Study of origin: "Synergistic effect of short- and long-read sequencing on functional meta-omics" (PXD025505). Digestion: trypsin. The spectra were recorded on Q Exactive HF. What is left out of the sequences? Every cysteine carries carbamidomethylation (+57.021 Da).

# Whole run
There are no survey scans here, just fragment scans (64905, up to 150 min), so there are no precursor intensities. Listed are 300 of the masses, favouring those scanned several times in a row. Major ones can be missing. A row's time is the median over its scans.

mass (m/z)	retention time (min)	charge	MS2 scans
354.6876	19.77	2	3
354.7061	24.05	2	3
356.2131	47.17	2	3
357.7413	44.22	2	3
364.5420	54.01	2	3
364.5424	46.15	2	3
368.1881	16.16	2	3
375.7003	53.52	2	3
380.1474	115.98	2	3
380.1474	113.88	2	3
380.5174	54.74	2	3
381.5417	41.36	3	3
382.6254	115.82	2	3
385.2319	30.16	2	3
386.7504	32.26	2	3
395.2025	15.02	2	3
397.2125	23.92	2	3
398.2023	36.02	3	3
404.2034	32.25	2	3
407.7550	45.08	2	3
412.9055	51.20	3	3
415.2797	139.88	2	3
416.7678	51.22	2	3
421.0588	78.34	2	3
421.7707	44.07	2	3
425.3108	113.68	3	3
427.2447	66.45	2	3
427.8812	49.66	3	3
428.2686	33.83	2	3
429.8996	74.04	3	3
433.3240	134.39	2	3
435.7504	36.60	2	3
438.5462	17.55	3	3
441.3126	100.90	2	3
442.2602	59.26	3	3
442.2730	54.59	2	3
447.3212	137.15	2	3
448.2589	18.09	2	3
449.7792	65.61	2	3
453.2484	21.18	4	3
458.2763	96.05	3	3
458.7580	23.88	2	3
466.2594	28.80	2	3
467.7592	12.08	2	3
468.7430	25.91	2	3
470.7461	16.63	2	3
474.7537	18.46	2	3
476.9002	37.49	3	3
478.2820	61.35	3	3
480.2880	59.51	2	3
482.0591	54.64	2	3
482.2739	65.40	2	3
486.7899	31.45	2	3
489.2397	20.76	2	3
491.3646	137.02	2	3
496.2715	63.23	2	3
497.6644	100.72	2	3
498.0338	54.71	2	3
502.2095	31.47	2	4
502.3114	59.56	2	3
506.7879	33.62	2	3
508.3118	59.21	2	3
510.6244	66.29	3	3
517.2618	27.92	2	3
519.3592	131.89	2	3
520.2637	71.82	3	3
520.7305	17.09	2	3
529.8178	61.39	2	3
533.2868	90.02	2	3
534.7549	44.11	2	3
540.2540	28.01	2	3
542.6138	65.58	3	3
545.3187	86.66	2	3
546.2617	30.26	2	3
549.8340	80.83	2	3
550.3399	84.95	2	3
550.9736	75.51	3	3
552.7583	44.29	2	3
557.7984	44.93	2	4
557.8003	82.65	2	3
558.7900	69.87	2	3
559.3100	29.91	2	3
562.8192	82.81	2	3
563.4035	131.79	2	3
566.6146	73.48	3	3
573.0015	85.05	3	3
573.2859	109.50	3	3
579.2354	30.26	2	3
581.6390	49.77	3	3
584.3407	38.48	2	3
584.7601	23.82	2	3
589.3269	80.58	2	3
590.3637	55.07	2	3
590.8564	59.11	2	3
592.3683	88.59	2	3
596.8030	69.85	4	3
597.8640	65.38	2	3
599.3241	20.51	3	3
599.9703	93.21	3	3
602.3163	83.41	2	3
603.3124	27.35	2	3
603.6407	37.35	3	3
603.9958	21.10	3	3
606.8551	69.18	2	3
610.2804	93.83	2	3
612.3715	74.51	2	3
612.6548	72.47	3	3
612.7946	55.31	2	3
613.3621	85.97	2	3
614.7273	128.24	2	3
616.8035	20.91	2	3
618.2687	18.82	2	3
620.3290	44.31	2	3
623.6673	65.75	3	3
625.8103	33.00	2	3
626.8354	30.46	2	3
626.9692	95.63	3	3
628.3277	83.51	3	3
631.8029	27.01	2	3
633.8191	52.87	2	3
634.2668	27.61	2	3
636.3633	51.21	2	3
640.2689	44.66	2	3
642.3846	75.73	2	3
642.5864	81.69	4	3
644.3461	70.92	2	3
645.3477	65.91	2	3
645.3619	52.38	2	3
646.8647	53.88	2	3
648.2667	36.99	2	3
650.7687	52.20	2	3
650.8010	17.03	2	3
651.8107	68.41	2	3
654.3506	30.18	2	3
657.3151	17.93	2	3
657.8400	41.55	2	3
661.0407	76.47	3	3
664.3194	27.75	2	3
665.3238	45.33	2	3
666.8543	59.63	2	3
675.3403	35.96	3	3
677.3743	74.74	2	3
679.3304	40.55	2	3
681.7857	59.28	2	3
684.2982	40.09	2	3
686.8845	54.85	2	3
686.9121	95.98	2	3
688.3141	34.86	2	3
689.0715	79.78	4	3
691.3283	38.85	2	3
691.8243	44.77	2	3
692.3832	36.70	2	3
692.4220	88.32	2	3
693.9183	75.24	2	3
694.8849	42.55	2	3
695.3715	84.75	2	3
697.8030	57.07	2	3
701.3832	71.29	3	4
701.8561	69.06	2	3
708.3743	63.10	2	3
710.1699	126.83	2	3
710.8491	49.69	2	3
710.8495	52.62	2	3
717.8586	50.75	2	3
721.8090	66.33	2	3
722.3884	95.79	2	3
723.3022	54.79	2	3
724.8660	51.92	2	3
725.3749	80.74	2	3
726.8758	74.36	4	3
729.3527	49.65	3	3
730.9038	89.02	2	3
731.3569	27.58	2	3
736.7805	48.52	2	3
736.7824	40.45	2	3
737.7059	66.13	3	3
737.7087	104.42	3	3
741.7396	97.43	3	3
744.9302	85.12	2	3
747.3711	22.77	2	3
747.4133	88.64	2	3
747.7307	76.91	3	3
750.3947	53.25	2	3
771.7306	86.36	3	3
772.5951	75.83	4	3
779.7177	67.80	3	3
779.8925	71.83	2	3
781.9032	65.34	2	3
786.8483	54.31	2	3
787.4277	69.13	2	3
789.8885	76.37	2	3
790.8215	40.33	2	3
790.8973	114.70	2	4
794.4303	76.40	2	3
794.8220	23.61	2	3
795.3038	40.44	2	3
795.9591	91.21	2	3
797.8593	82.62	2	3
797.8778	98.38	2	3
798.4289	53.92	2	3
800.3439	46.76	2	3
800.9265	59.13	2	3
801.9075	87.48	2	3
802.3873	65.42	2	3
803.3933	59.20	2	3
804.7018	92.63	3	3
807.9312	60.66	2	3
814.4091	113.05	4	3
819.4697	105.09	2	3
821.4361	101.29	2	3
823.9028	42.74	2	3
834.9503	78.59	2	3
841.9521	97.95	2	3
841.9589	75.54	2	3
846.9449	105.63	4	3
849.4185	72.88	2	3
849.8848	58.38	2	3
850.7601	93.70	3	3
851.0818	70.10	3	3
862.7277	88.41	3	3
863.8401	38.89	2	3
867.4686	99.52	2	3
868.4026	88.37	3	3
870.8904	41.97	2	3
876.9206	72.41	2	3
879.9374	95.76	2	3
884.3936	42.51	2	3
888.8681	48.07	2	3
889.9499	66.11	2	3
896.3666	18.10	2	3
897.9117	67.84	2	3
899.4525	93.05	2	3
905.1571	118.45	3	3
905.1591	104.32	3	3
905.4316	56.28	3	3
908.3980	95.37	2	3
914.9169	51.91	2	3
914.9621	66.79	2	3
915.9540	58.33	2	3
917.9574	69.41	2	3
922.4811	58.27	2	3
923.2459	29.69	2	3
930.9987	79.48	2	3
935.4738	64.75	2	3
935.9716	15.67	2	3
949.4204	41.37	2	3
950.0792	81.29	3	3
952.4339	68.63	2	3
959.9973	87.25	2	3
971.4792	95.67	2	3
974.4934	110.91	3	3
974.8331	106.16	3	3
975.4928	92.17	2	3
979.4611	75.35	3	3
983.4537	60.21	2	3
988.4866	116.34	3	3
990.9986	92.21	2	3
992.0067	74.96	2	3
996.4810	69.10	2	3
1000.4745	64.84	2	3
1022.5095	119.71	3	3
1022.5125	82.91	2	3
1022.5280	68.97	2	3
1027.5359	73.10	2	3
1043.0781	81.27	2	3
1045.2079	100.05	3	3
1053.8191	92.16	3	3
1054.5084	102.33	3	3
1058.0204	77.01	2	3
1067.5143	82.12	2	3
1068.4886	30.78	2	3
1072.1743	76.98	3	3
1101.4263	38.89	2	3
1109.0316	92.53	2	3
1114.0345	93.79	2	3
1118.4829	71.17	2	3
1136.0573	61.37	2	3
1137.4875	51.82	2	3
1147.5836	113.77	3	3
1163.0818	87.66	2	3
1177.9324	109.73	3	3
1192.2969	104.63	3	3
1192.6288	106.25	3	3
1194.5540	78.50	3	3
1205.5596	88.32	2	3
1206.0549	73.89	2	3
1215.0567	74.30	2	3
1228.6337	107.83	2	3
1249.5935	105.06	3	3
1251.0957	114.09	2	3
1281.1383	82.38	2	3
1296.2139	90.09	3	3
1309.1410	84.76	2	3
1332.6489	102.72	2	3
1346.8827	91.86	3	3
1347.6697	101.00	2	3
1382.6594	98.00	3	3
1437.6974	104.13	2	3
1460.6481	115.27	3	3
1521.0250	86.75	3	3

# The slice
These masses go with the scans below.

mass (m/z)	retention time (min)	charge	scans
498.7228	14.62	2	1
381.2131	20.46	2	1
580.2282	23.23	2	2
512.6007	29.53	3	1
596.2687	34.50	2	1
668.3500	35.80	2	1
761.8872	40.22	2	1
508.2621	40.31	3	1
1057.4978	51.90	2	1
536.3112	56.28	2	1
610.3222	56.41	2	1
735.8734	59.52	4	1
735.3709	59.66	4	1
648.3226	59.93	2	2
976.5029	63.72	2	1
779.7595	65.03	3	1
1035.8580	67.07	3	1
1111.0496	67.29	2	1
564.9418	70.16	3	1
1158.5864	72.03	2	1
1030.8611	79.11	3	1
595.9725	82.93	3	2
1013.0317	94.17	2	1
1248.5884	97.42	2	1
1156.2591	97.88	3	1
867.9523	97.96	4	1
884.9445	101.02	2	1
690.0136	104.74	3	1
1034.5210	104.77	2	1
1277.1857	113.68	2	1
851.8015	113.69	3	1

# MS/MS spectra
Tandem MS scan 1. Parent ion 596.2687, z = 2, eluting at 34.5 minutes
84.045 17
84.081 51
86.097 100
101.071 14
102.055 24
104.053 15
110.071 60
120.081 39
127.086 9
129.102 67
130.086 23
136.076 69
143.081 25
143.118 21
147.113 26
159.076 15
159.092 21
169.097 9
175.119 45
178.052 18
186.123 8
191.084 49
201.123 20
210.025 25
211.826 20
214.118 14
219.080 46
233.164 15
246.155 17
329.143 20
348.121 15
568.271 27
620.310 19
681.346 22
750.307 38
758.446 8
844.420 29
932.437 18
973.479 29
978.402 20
Potential peptides:
1) VNDIDEMEAR [secure]
What each peak is: 84.045 imm E-18; 86.097 imm L/I; 102.055 imm E; 104.053 imm M; 175.119 y1; 186.123 a2; 214.118 b2; 246.155 y2; 329.143 b3; 750.307 y6

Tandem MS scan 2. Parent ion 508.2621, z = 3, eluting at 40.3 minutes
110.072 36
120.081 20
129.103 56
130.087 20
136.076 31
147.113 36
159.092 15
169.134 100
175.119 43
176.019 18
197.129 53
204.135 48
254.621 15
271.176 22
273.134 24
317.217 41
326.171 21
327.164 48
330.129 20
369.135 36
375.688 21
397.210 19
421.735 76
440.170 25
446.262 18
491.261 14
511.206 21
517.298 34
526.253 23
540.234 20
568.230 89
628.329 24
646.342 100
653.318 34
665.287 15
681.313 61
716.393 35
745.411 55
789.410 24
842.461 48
Potential peptides:
1) ACHAAGIPVEAELGK [secure]
What each peak is: 110.072 imm H; 129.103 y1-18; 130.087 y1-17; 147.113 y1; 169.134 PV-28 internal; 197.129 PV internal; 204.135 y2; 317.217 y3; 326.171 PVE internal; 330.129 EAE internal; 369.135 b3; 397.210 PVEA internal; 421.735 y8^2; 440.170 b4; 446.262 y4; 511.206 b5; 517.298 y5; 526.253 PVEAE internal; 540.234 a6; 568.230 b6; 628.329 y6-18; 646.342 y6; 653.318 a7; 681.313 b7; 745.411 y7; 842.461 y8

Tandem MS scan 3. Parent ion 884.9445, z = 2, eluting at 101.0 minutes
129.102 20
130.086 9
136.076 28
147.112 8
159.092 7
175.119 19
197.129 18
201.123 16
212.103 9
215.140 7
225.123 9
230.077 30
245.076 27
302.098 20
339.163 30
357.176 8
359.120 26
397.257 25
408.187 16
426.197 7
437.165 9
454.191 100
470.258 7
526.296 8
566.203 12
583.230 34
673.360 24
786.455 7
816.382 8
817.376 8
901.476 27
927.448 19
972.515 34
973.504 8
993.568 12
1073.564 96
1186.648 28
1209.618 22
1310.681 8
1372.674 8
Potential peptides:
1) (pyro)-QINDEITADIFEHLK [secure]
What each peak is: 129.102 y1-18; 130.086 y1-17; 147.112 y1; 197.129 a2; 215.140 IT internal; 225.123 b2; 230.077 ND internal; 245.076 DE internal; 339.163 b3; 359.120 NDE internal; 397.257 y3; 426.197 a4; 437.165 b4-17; 454.191 b4; 526.296 y4; 566.203 b5-17; 583.230 b5; 673.360 y5; 786.455 y6; 901.476 y7; 972.515 y8; 1073.564 y9; 1186.648 y10

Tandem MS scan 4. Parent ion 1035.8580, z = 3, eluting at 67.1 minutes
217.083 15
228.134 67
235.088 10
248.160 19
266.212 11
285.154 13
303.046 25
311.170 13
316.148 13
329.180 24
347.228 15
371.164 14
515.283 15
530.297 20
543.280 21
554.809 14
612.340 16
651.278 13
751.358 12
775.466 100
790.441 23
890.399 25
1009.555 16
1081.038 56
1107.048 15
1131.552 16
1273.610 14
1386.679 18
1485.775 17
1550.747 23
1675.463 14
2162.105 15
Potential peptides:
1) NITDVQTATPSTINVYDVM(ox)NHNTVIVTK at M+1 [probable]
What each peak is: 228.134 b2; 248.160 y2; 311.170 b3-18; 316.148 TDV internal; 329.180 b3; 347.228 y3; 515.283 a5; 543.280 b5; 1081.038 y19^2; 1273.610 b23^2; 1386.679 y12; 1485.775 y13-64

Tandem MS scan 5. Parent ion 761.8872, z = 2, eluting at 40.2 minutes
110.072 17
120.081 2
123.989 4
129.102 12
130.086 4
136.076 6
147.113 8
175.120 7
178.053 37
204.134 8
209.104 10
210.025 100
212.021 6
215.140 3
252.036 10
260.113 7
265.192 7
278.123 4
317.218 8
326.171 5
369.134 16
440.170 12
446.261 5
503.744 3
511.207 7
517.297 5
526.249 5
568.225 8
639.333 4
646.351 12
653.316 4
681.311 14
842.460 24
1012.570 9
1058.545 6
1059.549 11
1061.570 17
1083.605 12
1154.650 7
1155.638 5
Same neutral mass as scan 2, at another charge and at about the same time. The peaks in common include that scan's b6, b7, y1, y2, y3, y4, y5 and y8.
Potential peptides:
1) ACHAAGIPVEAELGK [secure]
What each peak is: 110.072 imm H; 129.102 y1-18; 130.086 y1-17; 147.113 y1; 204.134 y2; 317.218 y3; 326.171 PVE internal; 369.134 b3; 440.170 b4; 446.261 y4; 503.744 b10^2; 511.207 b5; 517.297 y5; 526.249 PVEAE internal; 568.225 b6; 639.333 PVEAEL internal; 653.316 a7; 681.311 b7; 842.460 y8; 1012.570 y10; 1083.605 y11; 1154.650 y12

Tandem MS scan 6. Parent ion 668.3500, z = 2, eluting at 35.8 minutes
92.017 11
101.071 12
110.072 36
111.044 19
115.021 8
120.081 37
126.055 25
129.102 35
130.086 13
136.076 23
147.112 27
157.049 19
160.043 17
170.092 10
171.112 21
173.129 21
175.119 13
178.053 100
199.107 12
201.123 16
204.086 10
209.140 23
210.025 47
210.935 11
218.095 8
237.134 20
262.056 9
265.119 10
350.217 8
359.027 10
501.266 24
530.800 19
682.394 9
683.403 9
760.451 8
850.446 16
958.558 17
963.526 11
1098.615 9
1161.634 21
Potential peptides: no reliable match

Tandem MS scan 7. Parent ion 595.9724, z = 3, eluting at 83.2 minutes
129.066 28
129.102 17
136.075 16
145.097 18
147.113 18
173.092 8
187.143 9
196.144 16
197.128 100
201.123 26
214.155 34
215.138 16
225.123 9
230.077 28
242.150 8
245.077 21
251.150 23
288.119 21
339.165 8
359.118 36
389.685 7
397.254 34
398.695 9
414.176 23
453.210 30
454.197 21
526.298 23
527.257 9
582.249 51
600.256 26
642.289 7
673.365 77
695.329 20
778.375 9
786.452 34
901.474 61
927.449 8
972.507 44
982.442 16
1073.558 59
Against scan 3, this peptide measures about 17.02 Da heavier. The peaks in common include that scan's y1, y3, y4, y5, y6, y7, y8 and y9. Moved by the same mass: scan 3's b2 to 242.150, b5 to 600.256.
Potential peptides:
1) QINDEITADIFEHLK [secure]
What each peak is: 129.102 y1-18; 145.097 TA-28 internal; 147.113 y1; 173.092 TA internal; 187.143 IT-28 internal; 197.128 IT-18 internal; 214.155 a2; 215.138 IT internal; 225.123 b2-17; 230.077 ND internal; 242.150 b2; 245.077 DE internal; 251.150 HL internal; 288.119 TAD internal; 339.165 b3-17; 359.118 NDE internal; 397.254 y3; 414.176 FEH internal; 453.210 b4-18; 454.197 b4-17; 526.298 y4; 527.257 IFEH internal; 582.249 b5-18; 600.256 b5; 673.365 y5; 695.329 b6-18; 786.452 y6; 901.474 y7; 972.507 y8; 982.442 b9-18; 1073.558 y9

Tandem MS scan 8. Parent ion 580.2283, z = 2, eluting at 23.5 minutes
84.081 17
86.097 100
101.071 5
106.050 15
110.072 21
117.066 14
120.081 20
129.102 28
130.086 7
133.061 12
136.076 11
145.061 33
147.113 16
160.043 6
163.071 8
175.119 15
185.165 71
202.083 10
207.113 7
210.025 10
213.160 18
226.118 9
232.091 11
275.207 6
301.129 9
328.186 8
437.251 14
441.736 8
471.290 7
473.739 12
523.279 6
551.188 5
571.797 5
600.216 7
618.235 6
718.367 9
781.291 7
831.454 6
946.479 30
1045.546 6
Potential peptides:
1) SGSFYHTCGGS [secure]
What each peak is: 106.050 y1; 110.072 imm H; 117.066 a2; 120.081 imm F; 136.076 imm Y; 145.061 b2; 163.071 y2; 202.083 y3-18; 232.091 b3; 600.216 y6-18; 618.235 y6; 781.291 y7

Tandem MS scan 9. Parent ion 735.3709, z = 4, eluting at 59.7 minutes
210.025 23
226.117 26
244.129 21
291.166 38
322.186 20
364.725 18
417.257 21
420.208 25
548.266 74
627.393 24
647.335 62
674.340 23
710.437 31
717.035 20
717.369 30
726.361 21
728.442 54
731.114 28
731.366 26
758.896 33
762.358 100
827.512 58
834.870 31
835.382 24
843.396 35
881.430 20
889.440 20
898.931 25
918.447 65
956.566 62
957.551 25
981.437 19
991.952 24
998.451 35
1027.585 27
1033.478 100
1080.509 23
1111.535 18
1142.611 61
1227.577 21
Potential peptides:
1) FLRPITVEADKMDNFKDGVDVGAEGSK [secure]
What each peak is: 244.129 DK internal; 291.166 y3; 364.725 b6^2; 417.257 b3; 420.208 y4; 548.266 y6; 627.393 b5; 647.335 y7; 674.340 b17^3; 710.437 b6-18; 726.361 b19^3; 728.442 b6; 731.114 parent-17^4; 731.366 parent-17^4 13C; 758.896 b13^2; 762.358 y8; 827.512 b7; 834.870 y16^2; 889.440 b15^2; 898.931 y17^2; 918.447 y10; 956.566 b8; 991.952 y19^2; 1027.585 b9; 1033.478 y11; 1142.611 b10

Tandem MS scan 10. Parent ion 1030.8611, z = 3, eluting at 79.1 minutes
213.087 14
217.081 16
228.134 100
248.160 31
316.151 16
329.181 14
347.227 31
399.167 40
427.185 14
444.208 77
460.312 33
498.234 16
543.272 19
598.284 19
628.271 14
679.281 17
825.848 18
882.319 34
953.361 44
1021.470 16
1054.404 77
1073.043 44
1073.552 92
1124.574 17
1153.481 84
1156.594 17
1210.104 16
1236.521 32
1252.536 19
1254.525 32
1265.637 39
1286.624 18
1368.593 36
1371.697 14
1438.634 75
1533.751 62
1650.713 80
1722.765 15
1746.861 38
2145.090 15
Potential peptides:
1) NITDVQTATPSTINVYDVMNHNTVIVTK at M+2 [probable]
What each peak is: 228.134 b2; 248.160 y2; 316.151 TDV internal; 329.181 b3; 347.227 y3; 427.185 b4-17; 444.208 b4; 460.312 y4; 543.272 b5; 1073.043 y19^2; 1073.552 y19^2 13C; 1156.594 y10; 1371.697 b25^2; 1533.751 y13; 1746.861 y15; 2145.090 y19

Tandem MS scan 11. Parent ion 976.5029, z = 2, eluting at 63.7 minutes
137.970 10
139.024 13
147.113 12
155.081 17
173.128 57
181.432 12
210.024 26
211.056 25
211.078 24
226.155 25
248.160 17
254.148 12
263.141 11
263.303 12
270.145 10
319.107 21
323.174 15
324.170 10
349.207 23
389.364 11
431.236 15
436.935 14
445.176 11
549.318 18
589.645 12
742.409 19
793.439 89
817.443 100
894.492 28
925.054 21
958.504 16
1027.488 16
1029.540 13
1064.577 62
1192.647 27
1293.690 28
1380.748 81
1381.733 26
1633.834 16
Potential peptides:
1) TGCPGVSTQGLTPFTVTTK [probable]
What each peak is: 147.113 y1; 155.081 PG internal; 248.160 y2; 254.148 PGV internal; 319.107 b3; 349.207 y3; 549.318 y5; 793.439 y7; 817.443 y16^2; 894.492 y8; 1064.577 y10; 1192.647 y11; 1293.690 y12; 1380.748 y13

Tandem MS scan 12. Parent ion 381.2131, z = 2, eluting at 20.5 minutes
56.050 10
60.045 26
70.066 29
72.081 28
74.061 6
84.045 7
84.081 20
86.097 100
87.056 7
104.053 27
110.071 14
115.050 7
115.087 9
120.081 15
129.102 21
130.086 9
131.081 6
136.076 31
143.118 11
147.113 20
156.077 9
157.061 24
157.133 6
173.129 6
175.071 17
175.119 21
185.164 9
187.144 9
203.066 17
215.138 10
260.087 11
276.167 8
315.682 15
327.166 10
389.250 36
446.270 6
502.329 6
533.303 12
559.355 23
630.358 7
Potential peptides:
1) SDGIITR [secure]
What each peak is: 60.045 a1; 74.061 imm T; 86.097 imm L/I; 175.071 a2; 175.119 y1; 203.066 b2; 260.087 b3; 276.167 y2; 389.250 y3; 502.329 y4; 559.355 y5

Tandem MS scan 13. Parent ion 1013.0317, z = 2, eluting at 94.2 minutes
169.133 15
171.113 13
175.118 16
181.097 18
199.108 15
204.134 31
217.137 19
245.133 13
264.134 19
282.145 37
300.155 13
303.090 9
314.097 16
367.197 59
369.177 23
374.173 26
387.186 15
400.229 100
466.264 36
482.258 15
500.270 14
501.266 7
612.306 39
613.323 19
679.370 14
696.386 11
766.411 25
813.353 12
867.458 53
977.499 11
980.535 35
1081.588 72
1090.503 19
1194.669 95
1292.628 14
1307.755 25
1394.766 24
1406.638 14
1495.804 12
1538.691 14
Potential peptides:
1) DSEPTTSILTITSNVVYGK [probable]
What each peak is: 171.113 PT-28 internal; 181.097 PT-18 internal; 199.108 PT internal; 204.134 y2; 282.145 PTT-18 internal; 300.155 PTT internal; 314.097 b3-18; 367.197 y3; 387.186 PTTS internal; 466.264 y4; 482.258 y9-17^2; 500.270 PTTSI internal; 679.370 y6; 766.411 y7; 813.353 b8-18; 867.458 y8; 980.535 y9; 1081.588 y10; 1194.669 y11; 1307.755 y12

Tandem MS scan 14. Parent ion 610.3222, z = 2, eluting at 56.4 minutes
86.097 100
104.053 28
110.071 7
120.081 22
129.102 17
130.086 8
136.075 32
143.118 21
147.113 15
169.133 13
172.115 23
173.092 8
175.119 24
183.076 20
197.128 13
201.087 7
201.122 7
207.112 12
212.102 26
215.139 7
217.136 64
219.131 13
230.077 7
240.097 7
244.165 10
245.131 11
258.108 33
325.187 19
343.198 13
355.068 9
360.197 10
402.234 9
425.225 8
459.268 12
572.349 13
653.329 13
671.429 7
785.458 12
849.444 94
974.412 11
Potential peptides:
1) EAGIPVISYDR [secure]
What each peak is: 86.097 imm L/I; 136.075 imm Y; 169.133 PV-28 internal; 173.092 a2; 175.119 y1; 183.076 b2-18; 197.128 PV internal; 201.087 b2; 201.122 IS internal; 240.097 b3-18; 258.108 b3; 425.225 y7^2; 653.329 y5; 849.444 y7

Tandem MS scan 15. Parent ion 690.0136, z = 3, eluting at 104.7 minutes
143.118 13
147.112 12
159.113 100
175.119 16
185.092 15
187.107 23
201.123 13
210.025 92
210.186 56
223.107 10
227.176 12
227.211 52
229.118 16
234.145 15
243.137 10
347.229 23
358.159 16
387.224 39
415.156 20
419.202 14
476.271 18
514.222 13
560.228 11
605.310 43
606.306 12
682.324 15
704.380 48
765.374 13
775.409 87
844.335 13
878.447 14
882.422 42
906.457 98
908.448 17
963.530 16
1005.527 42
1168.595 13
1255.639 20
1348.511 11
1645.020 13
Potential peptides:
1) SVGGAGGDVLSYVMAVEELSK [secure]
What each peak is: 147.112 y1; 159.113 a2; 187.107 b2; 201.123 LS internal; 229.118 VE internal; 234.145 y2; 347.229 y3; 358.159 VEE internal; 476.271 y4; 605.310 y5; 682.324 b9-18; 704.380 y6; 775.409 y7; 882.422 b11-18; 906.457 y8; 1005.527 y9; 1168.595 y10; 1255.639 y11

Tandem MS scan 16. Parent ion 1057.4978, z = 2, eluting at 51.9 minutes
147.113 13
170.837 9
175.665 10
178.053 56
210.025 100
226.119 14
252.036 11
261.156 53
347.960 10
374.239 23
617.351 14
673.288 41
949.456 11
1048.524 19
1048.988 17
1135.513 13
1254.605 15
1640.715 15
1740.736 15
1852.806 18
Potential peptides:
1) TREGNDLYGEMTESGVINK at M+1 [probable]
What each peak is: 147.113 y1; 261.156 y2; 374.239 y3; 617.351 y6; 673.288 b6; 949.456 b8; 1135.513 b10; 1640.715 b15; 1852.806 b17

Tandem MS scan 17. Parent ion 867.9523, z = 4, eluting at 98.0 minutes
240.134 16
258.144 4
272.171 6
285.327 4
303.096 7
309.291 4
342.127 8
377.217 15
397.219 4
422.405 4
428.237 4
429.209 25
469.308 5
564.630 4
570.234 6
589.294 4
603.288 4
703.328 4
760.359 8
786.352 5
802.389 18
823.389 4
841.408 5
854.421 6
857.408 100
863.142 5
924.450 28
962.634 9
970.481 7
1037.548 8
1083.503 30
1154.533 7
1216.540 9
Potential peptides:
1) KLNIPIVAIVDTNCNPDEIDYVIPGNDDAIR at M+2 [uncertain]
What each peak is: 342.127 PDE internal; 429.209 y8^2; 469.308 b4; 570.234 PDEID internal; 589.294 y5; 703.328 y6; 760.359 y7; 857.408 y8; 962.634 b9; 970.481 y9

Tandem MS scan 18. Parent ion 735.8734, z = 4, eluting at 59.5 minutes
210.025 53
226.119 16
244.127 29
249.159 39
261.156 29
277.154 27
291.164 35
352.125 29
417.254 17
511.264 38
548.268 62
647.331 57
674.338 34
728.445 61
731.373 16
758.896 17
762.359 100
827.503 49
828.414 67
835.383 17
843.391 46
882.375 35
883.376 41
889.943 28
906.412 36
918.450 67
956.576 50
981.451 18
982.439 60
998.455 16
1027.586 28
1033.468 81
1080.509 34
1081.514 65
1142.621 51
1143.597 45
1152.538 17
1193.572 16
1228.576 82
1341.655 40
Potential peptides:
1) FLRPITVEADKMDNFKDGVDVGAEGSK at M+2 [probable]
2) FLRPITVEADKMDN(deam)FKDGVDVGAEGSK at M+1 [outside chance]
The extra dalton could be deamidation or an isotope peak.
What each peak is (best match): 244.127 DK internal; 261.156 b2; 291.164 y3; 417.254 b3; 548.268 y6; 647.331 y7; 674.338 b17^3; 728.445 b6; 758.896 b13^2; 762.359 y8; 827.503 b7; 918.450 y10; 1027.586 b9; 1033.468 y11; 1142.621 b10

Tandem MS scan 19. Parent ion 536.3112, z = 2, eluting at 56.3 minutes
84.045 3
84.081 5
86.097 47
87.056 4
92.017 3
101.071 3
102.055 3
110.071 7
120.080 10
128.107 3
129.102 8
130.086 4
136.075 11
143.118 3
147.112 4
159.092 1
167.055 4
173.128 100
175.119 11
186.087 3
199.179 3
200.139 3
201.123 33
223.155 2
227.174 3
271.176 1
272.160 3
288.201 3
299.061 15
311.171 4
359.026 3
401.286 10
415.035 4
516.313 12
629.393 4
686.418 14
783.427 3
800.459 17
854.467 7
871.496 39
Potential peptides:
1) SIANGIDIIR [secure]
What each peak is: 86.097 imm L/I; 87.056 imm N; 173.128 a2; 175.119 y1; 186.087 AN internal; 199.179 II-28 internal; 201.123 b2; 227.174 II internal; 271.176 y2-17; 272.160 b3; 288.201 y2; 401.286 y3; 516.313 y4; 629.393 y5; 686.418 y6; 783.427 y7-17; 800.459 y7; 854.467 y8-17; 871.496 y8

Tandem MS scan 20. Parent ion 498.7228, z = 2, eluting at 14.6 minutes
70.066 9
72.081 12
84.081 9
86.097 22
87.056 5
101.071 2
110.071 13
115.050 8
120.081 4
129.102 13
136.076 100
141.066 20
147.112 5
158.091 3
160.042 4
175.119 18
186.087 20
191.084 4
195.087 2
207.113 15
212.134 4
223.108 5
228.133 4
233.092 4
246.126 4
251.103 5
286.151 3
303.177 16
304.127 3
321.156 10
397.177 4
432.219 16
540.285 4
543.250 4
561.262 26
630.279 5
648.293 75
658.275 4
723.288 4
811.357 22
Potential peptides:
1) GGAYSEEGAR [secure]
What each peak is: 87.056 a2; 115.050 b2; 136.076 imm Y; 158.091 a3; 175.119 y1; 186.087 b3; 223.108 YS-28 internal; 233.092 YS-18 internal; 251.103 YS internal; 286.151 y3-17; 303.177 y3; 397.177 y7-18^2; 432.219 y4; 543.250 y5-18; 561.262 y5; 630.279 y6-18; 648.293 y6; 811.357 y7

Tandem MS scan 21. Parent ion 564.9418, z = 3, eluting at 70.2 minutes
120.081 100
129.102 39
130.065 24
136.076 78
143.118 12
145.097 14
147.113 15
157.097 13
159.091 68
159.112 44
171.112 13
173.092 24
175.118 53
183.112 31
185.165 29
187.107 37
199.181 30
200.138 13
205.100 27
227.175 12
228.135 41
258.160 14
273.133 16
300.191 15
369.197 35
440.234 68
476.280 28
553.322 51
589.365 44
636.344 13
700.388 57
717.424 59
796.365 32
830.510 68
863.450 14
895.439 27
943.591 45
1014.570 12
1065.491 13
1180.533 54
Potential peptides:
1) LNWVDDSYFIAHGR [secure]
What each peak is: 120.081 imm F; 136.076 imm Y; 159.091 imm W; 175.118 y1; 200.138 a2; 228.135 b2; 369.197 y3; 440.234 y4; 553.322 y5; 700.388 y6; 863.450 y7; 1180.533 y10

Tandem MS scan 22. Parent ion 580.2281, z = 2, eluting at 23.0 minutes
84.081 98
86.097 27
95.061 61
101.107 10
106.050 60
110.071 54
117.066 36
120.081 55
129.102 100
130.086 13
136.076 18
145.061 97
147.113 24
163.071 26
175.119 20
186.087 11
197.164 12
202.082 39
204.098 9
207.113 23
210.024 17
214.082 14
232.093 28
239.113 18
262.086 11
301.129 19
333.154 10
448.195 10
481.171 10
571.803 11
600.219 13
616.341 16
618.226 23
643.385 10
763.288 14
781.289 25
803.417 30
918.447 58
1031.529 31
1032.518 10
The same precursor as scan 8. Recurring here: that scan's b2, b3, y1, y2, y6 and y7.
Potential peptides:
1) SGSFYHTCGGS [secure]
What each peak is: 106.050 y1; 110.071 imm H; 117.066 a2; 120.081 imm F; 136.076 imm Y; 145.061 b2; 163.071 y2; 202.082 y3-18; 204.098 a3; 214.082 b3-18; 232.093 b3; 239.113 HT internal; 262.086 TC internal; 301.129 YH internal; 448.195 FYH internal; 481.171 y5; 600.219 y6-18; 618.226 y6; 763.288 y7-18; 781.289 y7

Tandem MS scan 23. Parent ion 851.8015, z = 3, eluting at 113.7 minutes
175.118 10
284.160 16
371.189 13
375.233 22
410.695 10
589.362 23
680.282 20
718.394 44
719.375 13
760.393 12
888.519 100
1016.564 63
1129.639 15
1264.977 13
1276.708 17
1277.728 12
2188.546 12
Potential peptides:
1) DTGATISPVSSFIFLQGLETLSLR at M+1 [probable]
What each peak is: 175.118 y1; 284.160 SPV internal; 371.189 SPVS internal; 375.233 y3; 589.362 y5; 718.394 y6; 888.519 y8; 1016.564 y9; 1129.639 y10; 1276.708 y11

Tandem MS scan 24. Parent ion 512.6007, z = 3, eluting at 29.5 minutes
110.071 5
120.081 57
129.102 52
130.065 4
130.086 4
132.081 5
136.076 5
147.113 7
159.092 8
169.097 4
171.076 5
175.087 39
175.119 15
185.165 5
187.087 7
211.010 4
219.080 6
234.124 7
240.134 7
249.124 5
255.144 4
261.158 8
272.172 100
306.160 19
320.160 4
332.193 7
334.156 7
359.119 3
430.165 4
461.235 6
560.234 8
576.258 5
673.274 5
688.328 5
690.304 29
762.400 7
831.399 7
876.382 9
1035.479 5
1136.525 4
Potential peptides:
1) KTFAEKPAEFDPR [probable]
What each peak is: 120.081 imm F; 175.119 y1; 255.144 y2-17; 272.172 y2; 320.160 TFA internal; 560.234 PAEFD internal; 831.399 y7

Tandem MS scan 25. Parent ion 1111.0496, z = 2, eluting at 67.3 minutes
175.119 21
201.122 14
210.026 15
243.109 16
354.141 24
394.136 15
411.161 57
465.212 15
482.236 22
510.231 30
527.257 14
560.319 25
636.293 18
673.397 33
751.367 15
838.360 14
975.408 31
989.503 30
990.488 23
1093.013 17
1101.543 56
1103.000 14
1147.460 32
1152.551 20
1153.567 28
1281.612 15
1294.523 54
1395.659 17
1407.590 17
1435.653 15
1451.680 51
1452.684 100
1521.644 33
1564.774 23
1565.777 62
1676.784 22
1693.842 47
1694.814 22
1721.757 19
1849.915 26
Potential peptides:
1) QNQGVQLGNQYSN(deam)DLSNALR at M+1 [uncertain]
2) QNQGVQLGNQ(deam)YSNDLSNALR at M+1 [uncertain]
3) QNQGVQLGN(deam)QYSNDLSNALR at M+1 [outside chance]
What each peak is (best match): 175.119 y1; 243.109 b2; 354.141 b3-17; 411.161 b4-17; 510.231 b5-17; 527.257 b5; 560.319 y5; 673.397 y6; 751.367 b7-17; 989.503 y18^2; 990.488 y9; 1101.543 parent-18^2; 1153.567 y10; 1281.612 y11; 1395.659 y12; 1435.653 y13-17; 1452.684 y13; 1565.777 y14; 1676.784 y15-17; 1693.842 y15; 1849.915 y17

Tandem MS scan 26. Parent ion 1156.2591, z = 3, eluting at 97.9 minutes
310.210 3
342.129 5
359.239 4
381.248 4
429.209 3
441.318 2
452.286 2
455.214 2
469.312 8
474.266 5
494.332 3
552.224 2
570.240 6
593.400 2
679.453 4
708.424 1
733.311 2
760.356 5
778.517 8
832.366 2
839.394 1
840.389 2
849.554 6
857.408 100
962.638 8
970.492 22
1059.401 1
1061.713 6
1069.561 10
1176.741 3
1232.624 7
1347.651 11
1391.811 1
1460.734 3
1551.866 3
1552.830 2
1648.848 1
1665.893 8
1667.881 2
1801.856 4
Potential peptides:
1) KLNIPIVAIVDTNCNPDEIDYVIPGNDDAIR [secure]
What each peak is: 310.210 PIV internal; 342.129 PDE internal; 359.239 y3; 381.248 b7-17^2; 429.209 y8^2; 441.318 a4; 452.286 b4-17; 455.214 PDEI internal; 469.312 b4; 474.266 y4; 494.332 PIVAI internal; 570.240 PDEID internal; 593.400 PIVAIV internal; 679.453 b6; 760.356 y7; 778.517 b7; 839.394 y8-18; 840.389 y8-17; 849.554 b8; 857.408 y8; 962.638 b9; 970.492 y9; 1061.713 b10; 1069.561 y10; 1176.741 b11; 1232.624 y11; 1347.651 y12; 1391.811 b13; 1460.734 y13; 1551.866 b14; 1665.893 b15; 1801.856 y16

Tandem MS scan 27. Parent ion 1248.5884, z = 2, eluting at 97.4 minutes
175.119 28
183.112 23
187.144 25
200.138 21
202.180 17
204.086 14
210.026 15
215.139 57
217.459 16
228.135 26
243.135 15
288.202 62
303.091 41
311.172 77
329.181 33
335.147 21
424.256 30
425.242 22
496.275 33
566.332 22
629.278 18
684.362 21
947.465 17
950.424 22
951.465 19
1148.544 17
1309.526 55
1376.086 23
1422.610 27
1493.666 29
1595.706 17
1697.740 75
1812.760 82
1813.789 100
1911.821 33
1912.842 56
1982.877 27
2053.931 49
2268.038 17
Potential peptides: no confident match

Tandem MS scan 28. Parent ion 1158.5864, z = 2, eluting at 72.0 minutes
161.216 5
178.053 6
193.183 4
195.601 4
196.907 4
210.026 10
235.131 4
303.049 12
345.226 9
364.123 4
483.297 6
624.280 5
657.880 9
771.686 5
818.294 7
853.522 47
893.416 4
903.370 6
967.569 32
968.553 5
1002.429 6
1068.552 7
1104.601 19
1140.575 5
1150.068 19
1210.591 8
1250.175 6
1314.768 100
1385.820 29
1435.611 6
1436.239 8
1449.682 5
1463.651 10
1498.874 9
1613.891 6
Potential peptides:
1) AVEECNDLAPLHNPANLIGIR [probable]
What each peak is: 345.226 y3; 657.880 y12^2; 818.294 b7; 853.522 y8; 967.569 y9; 1002.429 b9; 1150.068 parent-17^2; 1314.768 y12; 1385.820 y13; 1463.651 b13; 1498.874 y14; 1613.891 y15

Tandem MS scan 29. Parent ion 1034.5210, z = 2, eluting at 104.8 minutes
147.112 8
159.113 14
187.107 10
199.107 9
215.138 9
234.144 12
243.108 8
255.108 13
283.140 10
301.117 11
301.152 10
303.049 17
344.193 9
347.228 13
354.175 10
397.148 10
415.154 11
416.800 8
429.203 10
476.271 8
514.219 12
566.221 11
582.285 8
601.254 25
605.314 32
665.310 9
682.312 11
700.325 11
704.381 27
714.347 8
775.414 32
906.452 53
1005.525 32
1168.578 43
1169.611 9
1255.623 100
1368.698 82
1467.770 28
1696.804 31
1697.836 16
The same neutral mass as scan 15, at another charge and at about the same time. Shared peaks include that scan's y4, y5, y6, y7, y8, y9, y10 and y11.
Potential peptides:
1) SVGGAGGDVLSYVMAVEELSK [secure]
What each peak is: 147.112 y1; 159.113 a2; 187.107 b2; 234.144 y2; 243.108 GGAG internal; 283.140 b4-18; 301.152 b4; 347.228 y3; 354.175 b5-18; 429.203 b6; 476.271 y4; 601.254 b8; 605.314 y5; 682.312 b9-18; 700.325 b9; 704.381 y6; 775.414 y7; 906.452 y8; 1005.525 y9; 1168.578 y10; 1255.623 y11; 1368.698 y12; 1467.770 y13

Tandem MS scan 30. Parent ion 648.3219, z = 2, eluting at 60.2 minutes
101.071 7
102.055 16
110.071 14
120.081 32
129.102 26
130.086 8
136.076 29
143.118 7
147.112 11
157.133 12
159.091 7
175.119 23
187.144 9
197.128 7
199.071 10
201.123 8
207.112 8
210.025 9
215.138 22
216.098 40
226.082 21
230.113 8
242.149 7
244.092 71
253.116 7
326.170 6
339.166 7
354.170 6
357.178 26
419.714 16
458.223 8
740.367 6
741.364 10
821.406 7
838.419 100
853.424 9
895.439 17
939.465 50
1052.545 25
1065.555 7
Potential peptides:
1) NEITPGNFTFR [secure]
What each peak is: 102.055 imm E; 120.081 imm F; 175.119 y1; 187.144 IT-28 internal; 197.128 IT-18 internal; 215.138 IT internal; 216.098 a2; 226.082 b2-18; 244.092 b2; 339.166 b3-18; 357.178 b3; 419.714 y7^2; 458.223 b4; 741.364 y6; 838.419 y7; 939.465 y8; 1052.545 y9

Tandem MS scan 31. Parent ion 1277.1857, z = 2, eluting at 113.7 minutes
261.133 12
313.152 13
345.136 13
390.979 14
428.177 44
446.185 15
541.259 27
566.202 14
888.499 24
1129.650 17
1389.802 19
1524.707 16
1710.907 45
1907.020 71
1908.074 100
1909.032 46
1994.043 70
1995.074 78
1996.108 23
Potential peptides:
1) DTGATISPVSSFIFLQGLETLSLR at M+1 [uncertain]
What each peak is: 345.136 b4; 428.177 b5-18; 446.185 b5; 541.259 b6-18; 1129.650 y10; 1389.802 y12

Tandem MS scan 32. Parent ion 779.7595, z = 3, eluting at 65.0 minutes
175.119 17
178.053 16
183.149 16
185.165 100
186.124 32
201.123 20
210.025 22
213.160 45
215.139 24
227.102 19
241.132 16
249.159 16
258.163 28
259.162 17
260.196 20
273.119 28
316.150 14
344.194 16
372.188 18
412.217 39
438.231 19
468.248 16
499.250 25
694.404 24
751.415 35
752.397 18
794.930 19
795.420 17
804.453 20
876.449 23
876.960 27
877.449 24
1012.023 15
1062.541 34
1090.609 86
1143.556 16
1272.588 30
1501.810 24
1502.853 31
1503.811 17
Potential peptides:
1) VLTGN(deam)VYSPEGKPLADGYTIIK at M+1 [uncertain]
2) VLTGNVYSPEGKPLADGYTIIK at M+2 [outside chance]
The extra dalton could be deamidation or an isotope peak.
What each peak is (best match): 185.165 a2; 186.124 GK internal; 213.160 b2; 215.139 LT internal; 227.102 PE internal; 260.196 y2; 412.217 PEGK internal; 468.248 b5-18; 694.404 y6; 751.415 y14^2; 794.930 y15^2; 876.449 y16^2; 1012.023 y19^2; 1062.541 y20^2; 1090.609 y10; 1501.810 y14

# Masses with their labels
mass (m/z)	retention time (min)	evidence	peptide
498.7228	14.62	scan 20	GGAYSEEGAR
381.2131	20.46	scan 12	SDGIITR
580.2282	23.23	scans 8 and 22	SGSFYHTCGGS
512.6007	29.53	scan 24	KTFAEKPAEFDPR
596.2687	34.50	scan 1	VNDIDEMEAR
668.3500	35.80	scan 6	not assigned
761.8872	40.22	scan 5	ACHAAGIPVEAELGK
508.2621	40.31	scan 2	ACHAAGIPVEAELGK
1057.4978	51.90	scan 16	TREGNDLYGEMTESGVINK at M+1
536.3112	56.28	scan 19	SIANGIDIIR
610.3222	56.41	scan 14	EAGIPVISYDR
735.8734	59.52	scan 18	FLRPITVEADKMDNFKDGVDVGAEGSK at M+2
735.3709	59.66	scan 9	FLRPITVEADKMDNFKDGVDVGAEGSK
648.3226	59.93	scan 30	NEITPGNFTFR
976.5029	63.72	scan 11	TGCPGVSTQGLTPFTVTTK
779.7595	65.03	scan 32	VLTGN(deam)VYSPEGKPLADGYTIIK at M+1 (uncertain)
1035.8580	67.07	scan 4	NITDVQTATPSTINVYDVM(ox)NHNTVIVTK at M+1
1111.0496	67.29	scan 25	QNQGVQLGNQYSN(deam)DLSNALR at M+1 (uncertain)
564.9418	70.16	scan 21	LNWVDDSYFIAHGR
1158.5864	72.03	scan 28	AVEECNDLAPLHNPANLIGIR
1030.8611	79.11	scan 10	NITDVQTATPSTINVYDVMNHNTVIVTK at M+2
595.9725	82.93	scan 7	QINDEITADIFEHLK
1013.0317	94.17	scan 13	DSEPTTSILTITSNVVYGK
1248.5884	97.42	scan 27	not assigned
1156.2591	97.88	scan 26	KLNIPIVAIVDTNCNPDEIDYVIPGNDDAIR
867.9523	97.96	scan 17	KLNIPIVAIVDTNCNPDEIDYVIPGNDDAIR at M+2 (uncertain)
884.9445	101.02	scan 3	(pyro)-QINDEITADIFEHLK
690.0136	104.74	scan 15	SVGGAGGDVLSYVMAVEELSK
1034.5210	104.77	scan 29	SVGGAGGDVLSYVMAVEELSK
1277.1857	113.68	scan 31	DTGATISPVSSFIFLQGLETLSLR at M+1 (uncertain)
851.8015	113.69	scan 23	DTGATISPVSSFIFLQGLETLSLR at M+1